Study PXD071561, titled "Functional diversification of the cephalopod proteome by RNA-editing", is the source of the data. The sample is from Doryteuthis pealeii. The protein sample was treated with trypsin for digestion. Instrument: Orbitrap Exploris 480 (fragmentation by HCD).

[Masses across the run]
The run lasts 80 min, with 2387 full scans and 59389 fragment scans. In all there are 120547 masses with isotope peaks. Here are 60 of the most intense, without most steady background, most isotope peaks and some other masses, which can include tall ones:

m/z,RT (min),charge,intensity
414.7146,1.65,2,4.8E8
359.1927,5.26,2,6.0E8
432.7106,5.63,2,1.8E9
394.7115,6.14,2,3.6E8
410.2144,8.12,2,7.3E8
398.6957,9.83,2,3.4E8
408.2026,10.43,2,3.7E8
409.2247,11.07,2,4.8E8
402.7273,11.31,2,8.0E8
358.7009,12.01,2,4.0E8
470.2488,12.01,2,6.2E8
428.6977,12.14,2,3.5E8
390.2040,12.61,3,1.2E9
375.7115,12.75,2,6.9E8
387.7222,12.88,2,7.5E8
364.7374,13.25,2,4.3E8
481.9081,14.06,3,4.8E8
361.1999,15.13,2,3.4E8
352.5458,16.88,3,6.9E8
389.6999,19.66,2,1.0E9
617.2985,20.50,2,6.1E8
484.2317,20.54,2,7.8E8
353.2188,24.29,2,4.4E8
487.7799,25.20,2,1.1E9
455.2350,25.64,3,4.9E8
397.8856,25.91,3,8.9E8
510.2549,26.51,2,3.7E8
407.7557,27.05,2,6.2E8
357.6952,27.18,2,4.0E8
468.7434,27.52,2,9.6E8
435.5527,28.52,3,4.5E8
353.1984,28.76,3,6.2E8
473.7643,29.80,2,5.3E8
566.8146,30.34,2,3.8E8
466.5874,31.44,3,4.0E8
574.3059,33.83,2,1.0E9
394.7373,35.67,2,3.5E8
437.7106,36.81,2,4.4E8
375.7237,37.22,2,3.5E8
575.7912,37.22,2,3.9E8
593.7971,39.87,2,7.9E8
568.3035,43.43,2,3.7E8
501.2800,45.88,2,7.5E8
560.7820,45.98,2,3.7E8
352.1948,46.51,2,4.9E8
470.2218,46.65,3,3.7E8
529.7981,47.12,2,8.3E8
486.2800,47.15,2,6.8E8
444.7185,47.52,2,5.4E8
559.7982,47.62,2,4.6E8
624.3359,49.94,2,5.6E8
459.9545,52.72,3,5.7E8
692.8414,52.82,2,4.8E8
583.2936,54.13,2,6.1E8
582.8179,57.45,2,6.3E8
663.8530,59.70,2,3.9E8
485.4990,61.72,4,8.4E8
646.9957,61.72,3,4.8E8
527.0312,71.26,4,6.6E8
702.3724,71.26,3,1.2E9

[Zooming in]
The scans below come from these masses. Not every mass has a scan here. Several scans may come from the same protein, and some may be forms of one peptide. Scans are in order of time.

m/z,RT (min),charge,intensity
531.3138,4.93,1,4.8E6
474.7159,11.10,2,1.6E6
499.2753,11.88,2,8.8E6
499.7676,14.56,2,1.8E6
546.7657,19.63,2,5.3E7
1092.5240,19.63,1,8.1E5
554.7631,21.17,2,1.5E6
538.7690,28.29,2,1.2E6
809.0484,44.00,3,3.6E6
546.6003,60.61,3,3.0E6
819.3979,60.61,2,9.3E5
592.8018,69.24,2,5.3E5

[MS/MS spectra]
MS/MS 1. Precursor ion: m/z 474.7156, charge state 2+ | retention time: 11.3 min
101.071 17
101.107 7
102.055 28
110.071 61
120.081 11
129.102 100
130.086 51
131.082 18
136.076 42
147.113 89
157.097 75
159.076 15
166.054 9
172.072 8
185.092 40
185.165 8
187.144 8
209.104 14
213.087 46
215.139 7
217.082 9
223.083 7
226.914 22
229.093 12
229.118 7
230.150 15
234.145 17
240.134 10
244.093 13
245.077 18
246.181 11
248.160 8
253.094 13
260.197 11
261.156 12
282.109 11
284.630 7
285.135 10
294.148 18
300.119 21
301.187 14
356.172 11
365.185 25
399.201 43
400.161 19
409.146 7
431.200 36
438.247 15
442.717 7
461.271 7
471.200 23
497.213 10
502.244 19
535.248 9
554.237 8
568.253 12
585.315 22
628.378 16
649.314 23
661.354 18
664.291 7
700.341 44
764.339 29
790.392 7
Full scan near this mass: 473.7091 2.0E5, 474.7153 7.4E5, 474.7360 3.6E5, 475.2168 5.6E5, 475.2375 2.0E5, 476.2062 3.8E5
Shortlist:
1. SPDFHAM[Oxidation]K, probability 99%
From: Clathrin assembly protein AP180 (AP180, Q9U6M6, Doryteuthis pealeii)
Marked peaks: imm(K) = 101.11; imm(H) = 110.07; imm(F) = 120.08; y1-H2O = 129.10; y1-NH3 = 130.09; y1 = 147.11; a2 = 157.10; b2 = 185.09; y2-CH4SO = 230.15; b3-H2O = 282.11; y2 = 294.15; b3 = 300.12; y3-CH4SO = 301.19; int. FHA = 356.17; y3 = 365.19; y7-CH4SO^2 = 399.20; int. DFH = 400.16; y7^2 = 431.20; y4-CH4SO = 438.25; prec-CH4SO^2 = 442.72; int. DFHA = 471.20; int. PDFH = 497.21; y4 = 502.24; int. PDFHA = 568.25; y5-CH4SO = 585.32; y5 = 649.31; y6-CH4SO = 700.34; y6 = 764.34

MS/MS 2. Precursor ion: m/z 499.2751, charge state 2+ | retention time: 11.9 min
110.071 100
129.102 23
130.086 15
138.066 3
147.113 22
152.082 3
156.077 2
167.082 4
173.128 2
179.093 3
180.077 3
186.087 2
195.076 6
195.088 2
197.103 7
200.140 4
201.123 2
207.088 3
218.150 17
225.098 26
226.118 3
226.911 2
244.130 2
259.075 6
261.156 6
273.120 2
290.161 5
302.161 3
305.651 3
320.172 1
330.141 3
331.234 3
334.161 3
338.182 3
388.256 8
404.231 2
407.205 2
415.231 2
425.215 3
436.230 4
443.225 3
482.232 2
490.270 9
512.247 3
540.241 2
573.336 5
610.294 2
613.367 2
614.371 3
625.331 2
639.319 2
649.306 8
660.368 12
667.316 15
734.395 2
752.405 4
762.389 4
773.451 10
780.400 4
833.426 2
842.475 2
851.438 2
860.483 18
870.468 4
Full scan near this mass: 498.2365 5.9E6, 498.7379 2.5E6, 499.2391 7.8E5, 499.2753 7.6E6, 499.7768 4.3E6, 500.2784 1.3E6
Shortlist:
1. HSISGQGLAK, probability 99%
From: Clathrin assembly protein AP180 (AP180, Q9U6M6, Doryteuthis pealeii)
Marked peaks: imm(H) = 110.07; y1-H2O = 129.10; y1-NH3 = 130.09; y1 = 147.11; int. GQ = 186.09; a2 = 197.10; y2-H2O = 200.14; y2-NH3 = 201.12; b2-H2O = 207.09; y2 = 218.15; b2 = 225.10; int. SGQ = 273.12; b6^2 = 305.65; b3-H2O = 320.17; int. SGQG = 330.14; y3 = 331.23; b7^2 = 334.16; b3 = 338.18; y4 = 388.26; b4-H2O = 407.21; b4 = 425.22; b5 = 482.23; prec-H2O^2 = 490.27; y6 = 573.34; b6 = 610.29; a7 = 639.32; b7-H2O = 649.31; y7 = 660.37; b7 = 667.32; a8 = 752.41; b8-H2O = 762.39; y8 = 773.45; b8 = 780.40; b9-H2O = 833.43; y9-H2O = 842.48; b9 = 851.44; y9 = 860.48

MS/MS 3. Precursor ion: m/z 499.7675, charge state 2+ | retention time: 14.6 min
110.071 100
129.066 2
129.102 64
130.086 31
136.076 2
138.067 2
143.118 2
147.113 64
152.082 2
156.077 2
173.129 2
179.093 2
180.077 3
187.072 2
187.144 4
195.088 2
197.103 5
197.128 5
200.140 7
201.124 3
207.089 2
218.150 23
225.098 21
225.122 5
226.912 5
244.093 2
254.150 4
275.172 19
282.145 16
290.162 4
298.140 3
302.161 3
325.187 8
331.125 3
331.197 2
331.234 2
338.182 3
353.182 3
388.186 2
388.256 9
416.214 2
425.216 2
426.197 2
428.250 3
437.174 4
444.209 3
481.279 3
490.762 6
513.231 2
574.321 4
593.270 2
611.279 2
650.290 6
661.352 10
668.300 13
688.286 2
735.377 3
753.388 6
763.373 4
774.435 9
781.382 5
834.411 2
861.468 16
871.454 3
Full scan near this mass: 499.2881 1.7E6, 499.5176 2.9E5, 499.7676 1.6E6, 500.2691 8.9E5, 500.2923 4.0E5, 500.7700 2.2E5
Against scan 2, the neutral mass is about 0.98 Da heavier. Shared peaks include that scan's b2, b3, b4, y1, y2, y3 and y4. Moved by the same mass: scan 2's b6 to 611.28, b7 to 668.30, b8 to 781.38, y6 to 574.32, y7 to 661.35.
Shortlist:
1. HSISGQ[Deamidated]GLAK, probability 98%
From: Clathrin assembly protein AP180 (AP180, Q9U6M6, Doryteuthis pealeii)
Marked peaks: imm(H) = 110.07; y1-H2O = 129.10; y1-NH3 = 130.09; y1 = 147.11; int. GQ[Deamidated] = 187.07; a2 = 197.10; y2-H2O = 200.14; y2-NH3 = 201.12; b2-H2O = 207.09; y2 = 218.15; b2 = 225.10; int. GQ[Deamidated]G = 244.09; int. SGQ[Deamidated]G = 331.13; y3 = 331.23; b3 = 338.18; y4 = 388.26; b4 = 425.22; prec-H2O^2 = 490.76; y6 = 574.32; b6-H2O = 593.27; b6 = 611.28; b7-H2O = 650.29; y7 = 661.35; b7 = 668.30; a8 = 753.39; b8-H2O = 763.37; y8 = 774.44; b8 = 781.38; b9-H2O = 834.41; y9 = 861.47

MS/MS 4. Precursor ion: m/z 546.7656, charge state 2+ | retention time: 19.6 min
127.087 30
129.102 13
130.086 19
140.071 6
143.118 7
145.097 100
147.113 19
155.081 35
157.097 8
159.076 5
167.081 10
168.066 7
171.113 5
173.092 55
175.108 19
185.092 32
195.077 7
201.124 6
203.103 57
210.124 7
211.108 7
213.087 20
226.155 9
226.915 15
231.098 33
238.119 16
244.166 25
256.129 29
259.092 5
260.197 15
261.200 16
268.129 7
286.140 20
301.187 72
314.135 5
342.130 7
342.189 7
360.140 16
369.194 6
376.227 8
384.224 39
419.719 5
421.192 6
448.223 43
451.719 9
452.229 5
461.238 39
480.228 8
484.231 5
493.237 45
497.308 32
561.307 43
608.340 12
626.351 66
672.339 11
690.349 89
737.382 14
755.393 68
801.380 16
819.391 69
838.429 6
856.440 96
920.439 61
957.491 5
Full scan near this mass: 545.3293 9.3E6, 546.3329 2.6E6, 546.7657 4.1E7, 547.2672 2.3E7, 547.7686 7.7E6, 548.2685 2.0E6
Shortlist:
1. ATTEEIM[Oxidation]GPK, probability 99%
From: Clathrin assembly protein AP180 (AP180, Q9U6M6, Doryteuthis pealeii)
Marked peaks: y1-H2O = 129.10; y1-NH3 = 130.09; a2 = 145.10; y1 = 147.11; b2-H2O = 155.08; b2 = 173.09; int. TT-CO = 175.11; int. TT-H2O = 185.09; int. TT = 203.10; int. TE-H2O = 213.09; y2-H2O = 226.16; int. TE = 231.10; y2 = 244.17; b3-H2O = 256.13; int. EE = 259.09; y3 = 301.19; int. TEE-H2O = 342.13; int. TEE = 360.14; y4-CH4SO = 384.22; y4 = 448.22; y8-H2O^2 = 451.72; y5-CH4SO = 497.31; y5 = 561.31; y6-CH4SO = 626.35; y6-H2O = 672.34; y6 = 690.35; y7-CH4SO = 755.39; y7-H2O = 801.38; y7 = 819.39; y8-CH4SO = 856.44; y8 = 920.44; y9-CH4SO = 957.49

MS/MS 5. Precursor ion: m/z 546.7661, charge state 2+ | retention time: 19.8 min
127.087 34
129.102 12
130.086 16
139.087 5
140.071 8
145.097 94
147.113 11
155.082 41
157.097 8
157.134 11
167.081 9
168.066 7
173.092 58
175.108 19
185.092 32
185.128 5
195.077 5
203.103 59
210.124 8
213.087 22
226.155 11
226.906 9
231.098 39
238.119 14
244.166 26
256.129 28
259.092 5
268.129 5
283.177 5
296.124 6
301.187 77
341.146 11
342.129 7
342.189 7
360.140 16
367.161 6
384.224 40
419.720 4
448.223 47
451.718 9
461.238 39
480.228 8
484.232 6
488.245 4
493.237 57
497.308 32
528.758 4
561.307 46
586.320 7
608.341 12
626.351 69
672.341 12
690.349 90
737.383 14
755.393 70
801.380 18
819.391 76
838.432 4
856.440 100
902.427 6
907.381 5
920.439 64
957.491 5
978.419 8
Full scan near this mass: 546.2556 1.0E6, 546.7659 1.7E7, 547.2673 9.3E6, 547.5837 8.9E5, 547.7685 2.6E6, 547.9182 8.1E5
The same precursor as scan 4 and at about the same time. Shared peaks include that scan's y1, y2, y3, y4, y5, y6, y7 and y8.
Shortlist:
1. ATTEEIM[Oxidation]GPK, probability 99%
From: Clathrin assembly protein AP180 (AP180, Q9U6M6, Doryteuthis pealeii)
Marked peaks: y1-H2O = 129.10; y1-NH3 = 130.09; a2 = 145.10; y1 = 147.11; b2-H2O = 155.08; b2 = 173.09; int. TT-CO = 175.11; int. TT-H2O = 185.09; int. TT = 203.10; int. TE-H2O = 213.09; y2-H2O = 226.16; int. TE = 231.10; y2 = 244.17; b3-H2O = 256.13; int. EE = 259.09; y3-H2O = 283.18; y3 = 301.19; int. TEE-H2O = 342.13; int. TEE = 360.14; y4-CH4SO = 384.22; y4 = 448.22; y8-H2O^2 = 451.72; y5-CH4SO = 497.31; y5 = 561.31; y6-CH4SO = 626.35; y6-H2O = 672.34; y6 = 690.35; y7-CH4SO = 755.39; y7-H2O = 801.38; y7 = 819.39; y8-CH4SO = 856.44; y8-H2O = 902.43; y8 = 920.44; y9-CH4SO = 957.49

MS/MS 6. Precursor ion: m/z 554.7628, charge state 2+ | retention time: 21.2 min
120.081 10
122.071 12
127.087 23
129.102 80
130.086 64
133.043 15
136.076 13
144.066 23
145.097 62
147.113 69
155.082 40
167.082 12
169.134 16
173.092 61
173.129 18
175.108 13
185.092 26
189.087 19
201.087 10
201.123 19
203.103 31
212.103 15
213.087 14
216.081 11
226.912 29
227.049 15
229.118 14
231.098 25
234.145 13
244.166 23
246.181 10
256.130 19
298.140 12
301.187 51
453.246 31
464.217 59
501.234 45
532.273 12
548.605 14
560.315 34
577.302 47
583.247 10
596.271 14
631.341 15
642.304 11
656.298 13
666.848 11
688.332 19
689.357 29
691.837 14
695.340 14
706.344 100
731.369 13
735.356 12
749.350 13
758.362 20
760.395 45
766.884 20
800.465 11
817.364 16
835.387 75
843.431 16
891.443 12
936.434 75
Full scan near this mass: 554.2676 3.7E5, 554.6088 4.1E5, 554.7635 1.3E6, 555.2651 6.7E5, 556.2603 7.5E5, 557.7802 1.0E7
Compared with scan 5, this peptide measures about 15.99 Da heavier. The peaks in common include that scan's b2, y1, y2 and y3. Moved by the same mass: scan 5's y4 to 464.22, y5 to 577.30, y6 to 706.34, y7 to 835.39, y8 to 936.43.
Shortlist:
1. ATTEEIM[Dioxidation]GPK, probability 90%
From: Clathrin assembly protein AP180 (AP180, Q9U6M6, Doryteuthis pealeii)
Marked peaks: y1-H2O = 129.10; y1-NH3 = 130.09; a2 = 145.10; y1 = 147.11; b2-H2O = 155.08; b2 = 173.09; int. TT-CO = 175.11; int. TT-H2O = 185.09; int. TT = 203.10; int. TE-H2O = 213.09; int. TE = 231.10; y2 = 244.17; b3-H2O = 256.13; y3 = 301.19; y4 = 464.22; y5 = 577.30; y6-H2O = 688.33; y6 = 706.34; y7 = 835.39; y8 = 936.43

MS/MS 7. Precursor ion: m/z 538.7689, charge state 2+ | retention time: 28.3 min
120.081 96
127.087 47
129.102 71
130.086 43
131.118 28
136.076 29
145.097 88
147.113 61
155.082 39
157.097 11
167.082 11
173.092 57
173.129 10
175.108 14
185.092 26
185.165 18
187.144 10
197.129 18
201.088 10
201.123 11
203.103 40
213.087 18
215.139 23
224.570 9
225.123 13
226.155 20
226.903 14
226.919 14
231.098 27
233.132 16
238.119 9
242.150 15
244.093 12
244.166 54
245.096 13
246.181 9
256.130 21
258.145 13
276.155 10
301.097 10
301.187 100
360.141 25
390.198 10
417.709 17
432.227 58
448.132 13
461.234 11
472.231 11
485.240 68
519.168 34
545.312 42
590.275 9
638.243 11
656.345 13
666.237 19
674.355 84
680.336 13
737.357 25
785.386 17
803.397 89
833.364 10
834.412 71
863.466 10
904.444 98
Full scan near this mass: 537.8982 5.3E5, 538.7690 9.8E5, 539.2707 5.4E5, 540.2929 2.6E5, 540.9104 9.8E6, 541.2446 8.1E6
Relative to scan 4, the neutral mass is about 15.99 Da lighter. The peaks in common include scan 4's b2, y1, y2 and y3. Moved by the same mass: scan 4's y4 to 432.23, y5 to 545.31, y6 to 674.36, y7 to 803.40, y8 to 904.44.
Shortlist:
1. ATTEEIMGPK, probability 99%
From: Clathrin assembly protein AP180 (AP180, Q9U6M6, Doryteuthis pealeii)
Marked peaks: y1-H2O = 129.10; y1-NH3 = 130.09; a2 = 145.10; y1 = 147.11; b2-H2O = 155.08; b2 = 173.09; int. TT-CO = 175.11; int. TT-H2O = 185.09; int. TT = 203.10; int. TE-H2O = 213.09; y2-H2O = 226.16; int. TE = 231.10; y2 = 244.17; b3-H2O = 256.13; y3 = 301.19; int. TEE = 360.14; y4 = 432.23; y5 = 545.31; y6-H2O = 656.35; y6 = 674.36; y7-H2O = 785.39; y7 = 803.40; b8 = 833.36; y8 = 904.44

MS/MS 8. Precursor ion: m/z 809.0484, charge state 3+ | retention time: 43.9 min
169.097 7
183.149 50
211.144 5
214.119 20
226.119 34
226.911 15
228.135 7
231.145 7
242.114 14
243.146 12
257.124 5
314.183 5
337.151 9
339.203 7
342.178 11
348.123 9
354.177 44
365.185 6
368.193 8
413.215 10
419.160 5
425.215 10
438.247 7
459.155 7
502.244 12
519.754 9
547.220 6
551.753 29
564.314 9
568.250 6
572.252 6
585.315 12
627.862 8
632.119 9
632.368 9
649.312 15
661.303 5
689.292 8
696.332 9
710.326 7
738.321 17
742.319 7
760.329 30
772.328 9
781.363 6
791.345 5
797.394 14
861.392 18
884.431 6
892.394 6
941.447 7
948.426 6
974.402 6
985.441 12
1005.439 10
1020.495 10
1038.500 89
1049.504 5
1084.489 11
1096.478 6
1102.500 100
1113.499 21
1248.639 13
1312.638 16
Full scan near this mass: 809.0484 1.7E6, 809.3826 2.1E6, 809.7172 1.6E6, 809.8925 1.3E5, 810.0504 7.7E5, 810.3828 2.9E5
Against scan 1, the neutral mass is about 1476.71 Da heavier. Recurring here: scan 1's y3, y4 and y5.
Shortlist:
1. GGVQAEM[Oxidation]APQQPIPGSPDFHAM[Oxidation]K, probability 99%
From: Clathrin assembly protein AP180 (AP180, Q9U6M6, Doryteuthis pealeii)
Marked peaks: b3 = 214.12; int. PGS = 242.11; a4 = 314.18; int. QPI = 339.20; b4 = 342.18; int. AEM[Oxidation] = 348.12; int. PQQ = 354.18; y3 = 365.19; b5 = 413.22; int. AEM[Oxidation]A = 419.16; int. APQQ = 425.22; y4-CH4SO = 438.25; y4 = 502.24; y10-CH4SO^2 = 519.75; y10^2 = 551.75; int. PQQPI = 564.31; int. PDFHA = 568.25; y5-CH4SO = 585.32; y5 = 649.31; b7 = 689.29; b8-CH4SO = 696.33; b8-H2O = 742.32; b8 = 760.33; y7-CH4SO = 797.39; y7 = 861.39; y8-CH4SO = 884.43; y9-CH4SO = 941.45; y8 = 948.43; b10 = 985.44; y9 = 1005.44; y10-CH4SO = 1038.50; b11-CH4SO = 1049.50; y10-H2O = 1084.49; b11-NH3 = 1096.48; y10 = 1102.50; b11 = 1113.50; y12-CH4SO = 1248.64; y12 = 1312.64

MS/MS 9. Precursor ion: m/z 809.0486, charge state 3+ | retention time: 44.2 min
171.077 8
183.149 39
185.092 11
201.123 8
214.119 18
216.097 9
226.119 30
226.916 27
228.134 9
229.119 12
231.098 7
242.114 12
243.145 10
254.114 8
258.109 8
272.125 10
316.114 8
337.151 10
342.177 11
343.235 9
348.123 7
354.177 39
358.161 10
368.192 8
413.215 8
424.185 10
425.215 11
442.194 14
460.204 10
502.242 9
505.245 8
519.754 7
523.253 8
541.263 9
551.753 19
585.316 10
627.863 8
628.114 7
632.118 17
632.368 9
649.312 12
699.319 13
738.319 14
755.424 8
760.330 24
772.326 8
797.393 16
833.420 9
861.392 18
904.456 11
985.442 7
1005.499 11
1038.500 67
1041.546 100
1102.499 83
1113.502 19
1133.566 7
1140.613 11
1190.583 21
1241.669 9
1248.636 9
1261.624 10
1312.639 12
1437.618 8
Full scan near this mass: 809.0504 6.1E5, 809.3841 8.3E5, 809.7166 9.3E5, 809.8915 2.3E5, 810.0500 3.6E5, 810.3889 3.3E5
The same precursor as scan 8 and at about the same time. Recurring here: scan 8's b10, b11, y4, y5, y7, y10, y10^2 and y12.
Shortlist:
1. GGVQAEM[Oxidation]APQQPIPGSPDFHAM[Oxidation]K, probability 90%
From: Clathrin assembly protein AP180 (AP180, Q9U6M6, Doryteuthis pealeii)
Marked peaks: b3 = 214.12; int. PGS = 242.11; b4 = 342.18; int. AEM[Oxidation] = 348.12; int. PQQ = 354.18; b5 = 413.22; int. APQQ = 425.22; y4 = 502.24; y10-CH4SO^2 = 519.75; y10^2 = 551.75; y5-CH4SO = 585.32; y5 = 649.31; b8 = 760.33; y7-CH4SO = 797.39; y7 = 861.39; b10 = 985.44; y10-CH4SO = 1038.50; y10 = 1102.50; b11 = 1113.50; y12-CH4SO = 1248.64; y12 = 1312.64

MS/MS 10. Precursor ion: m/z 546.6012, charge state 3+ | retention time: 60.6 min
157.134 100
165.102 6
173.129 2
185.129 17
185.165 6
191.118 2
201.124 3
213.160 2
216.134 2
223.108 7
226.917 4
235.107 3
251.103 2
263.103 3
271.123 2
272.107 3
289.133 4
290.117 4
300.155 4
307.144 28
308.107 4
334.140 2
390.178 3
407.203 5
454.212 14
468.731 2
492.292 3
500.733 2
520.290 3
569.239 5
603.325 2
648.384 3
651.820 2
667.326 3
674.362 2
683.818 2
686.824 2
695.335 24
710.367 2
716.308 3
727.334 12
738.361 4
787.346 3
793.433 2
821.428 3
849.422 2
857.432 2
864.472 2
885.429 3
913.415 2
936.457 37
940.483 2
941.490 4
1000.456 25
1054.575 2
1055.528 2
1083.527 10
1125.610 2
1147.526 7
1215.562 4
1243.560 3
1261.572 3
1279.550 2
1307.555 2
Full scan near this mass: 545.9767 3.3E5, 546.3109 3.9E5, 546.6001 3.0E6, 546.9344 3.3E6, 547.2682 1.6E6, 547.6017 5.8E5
Shortlist:
1. AISYRLM[Oxidation]AFDFC[Carbamidomethyl]K, probability 99%
From: Clathrin assembly protein AP180 (AP180, Q9U6M6, Doryteuthis pealeii)
Marked peaks: a2 = 157.13; int. IS-CO = 173.13; b2 = 185.13; int. IS = 201.12; int. SY-CO = 223.11; int. FD-CO = 235.11; int. SY = 251.10; int. FD = 263.10; y2-H2O = 289.13; y2-NH3 = 290.12; y2 = 307.14; int. FC[Carbamidomethyl] = 308.11; int. AFD = 334.14; int. SYR = 407.20; y3 = 454.21; int. ISYR = 520.29; y4 = 569.24; y10-CH4SO^2 = 651.82; y10^2 = 683.82; y11-CH4SO^2 = 695.34; y5 = 716.31; y11^2 = 727.33; y6 = 787.35

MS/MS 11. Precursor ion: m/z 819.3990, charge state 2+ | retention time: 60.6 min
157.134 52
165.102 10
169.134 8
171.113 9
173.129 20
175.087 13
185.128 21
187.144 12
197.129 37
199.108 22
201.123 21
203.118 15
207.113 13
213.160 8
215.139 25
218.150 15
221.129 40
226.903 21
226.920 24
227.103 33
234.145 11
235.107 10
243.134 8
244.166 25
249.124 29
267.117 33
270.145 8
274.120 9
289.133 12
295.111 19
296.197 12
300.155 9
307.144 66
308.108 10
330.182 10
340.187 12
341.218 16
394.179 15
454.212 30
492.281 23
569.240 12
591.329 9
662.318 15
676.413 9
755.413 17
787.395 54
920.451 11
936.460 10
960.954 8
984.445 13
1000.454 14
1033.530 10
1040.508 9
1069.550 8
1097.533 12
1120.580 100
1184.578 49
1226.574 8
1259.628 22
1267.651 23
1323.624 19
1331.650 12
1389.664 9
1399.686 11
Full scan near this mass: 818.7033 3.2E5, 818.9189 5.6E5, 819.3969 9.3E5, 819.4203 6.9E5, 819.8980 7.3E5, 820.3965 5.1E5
The same neutral mass as scan 10, in a different charge state and at about the same time. The peaks in common include that scan's b2, y2, y3 and y4.
Shortlist:
1. AISYRLM[Oxidation]AFDFC[Carbamidomethyl]K, probability 99%
From: Clathrin assembly protein AP180 (AP180, Q9U6M6, Doryteuthis pealeii)
Marked peaks: a2 = 157.13; b2 = 185.13; a3 = 244.17; y2-H2O = 289.13; y2 = 307.14; y6^2 = 394.18; y3 = 454.21; y4 = 569.24; b5 = 591.33; prec-CH4SO^2 = 787.40; b9 = 1069.55; b10-CH4SO = 1120.58; b10 = 1184.58; b11-CH4SO = 1267.65; b11 = 1331.65; y11-CH4SO = 1389.66

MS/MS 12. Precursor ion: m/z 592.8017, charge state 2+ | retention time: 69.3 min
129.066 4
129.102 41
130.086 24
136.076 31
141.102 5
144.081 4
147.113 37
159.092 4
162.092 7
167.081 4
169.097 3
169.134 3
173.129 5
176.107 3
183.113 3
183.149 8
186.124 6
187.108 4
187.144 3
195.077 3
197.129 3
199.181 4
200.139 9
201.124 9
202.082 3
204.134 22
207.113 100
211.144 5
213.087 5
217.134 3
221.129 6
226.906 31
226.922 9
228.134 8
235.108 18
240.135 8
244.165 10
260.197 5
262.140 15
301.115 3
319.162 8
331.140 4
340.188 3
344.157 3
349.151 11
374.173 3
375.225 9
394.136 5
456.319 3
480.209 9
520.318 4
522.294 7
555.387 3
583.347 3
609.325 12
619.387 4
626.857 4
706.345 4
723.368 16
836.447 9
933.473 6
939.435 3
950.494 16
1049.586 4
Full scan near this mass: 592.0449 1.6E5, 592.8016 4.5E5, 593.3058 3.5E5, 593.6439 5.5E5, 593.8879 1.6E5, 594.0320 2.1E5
Shortlist:
1. SFNLNSFLDK, probability 99%
From: Clathrin assembly protein AP180 (AP180, Q9U6M6, Doryteuthis pealeii)
Marked peaks: y1-H2O = 129.10; y1-NH3 = 130.09; y1 = 147.11; int. NL-CO = 200.14; int. NS = 202.08; a2 = 207.11; int. NL = 228.13; b2 = 235.11; y2 = 262.14; b3-H2O = 331.14; b3 = 349.15; y3 = 375.23; y4 = 522.29; y5 = 609.33; y6-NH3 = 706.35; y6 = 723.37; y7 = 836.45; y8-NH3 = 933.47; y8 = 950.49

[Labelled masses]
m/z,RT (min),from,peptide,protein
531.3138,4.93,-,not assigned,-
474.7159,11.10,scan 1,SPDFHAM[Oxidation]K,AP180
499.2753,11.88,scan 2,HSISGQGLAK,AP180
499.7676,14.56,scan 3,HSISGQ[Deamidated]GLAK,AP180
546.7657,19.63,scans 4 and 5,ATTEEIM[Oxidation]GPK,AP180
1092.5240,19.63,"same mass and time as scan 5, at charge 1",ATTEEIM[Oxidation]GPK,AP180
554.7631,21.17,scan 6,ATTEEIM[Dioxidation]GPK,AP180
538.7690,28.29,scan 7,ATTEEIMGPK,AP180
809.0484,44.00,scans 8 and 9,GGVQAEM[Oxidation]APQQPIPGSPDFHAM[Oxidation]K,AP180
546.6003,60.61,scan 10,AISYRLM[Oxidation]AFDFC[Carbamidomethyl]K,AP180
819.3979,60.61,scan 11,AISYRLM[Oxidation]AFDFC[Carbamidomethyl]K,AP180
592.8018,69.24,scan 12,SFNLNSFLDK,AP180

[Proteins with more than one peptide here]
- Scans 1, 2, 3, 4, 5, 6, 7, 8, 9, 10, 11 and 12: 6 peptides of Clathrin assembly protein AP180 (AP180, Q9U6M6, Doryteuthis pealeii). These scans cover residues 15-24, 29-38, 103-135 and 155-167 of its 751 residues.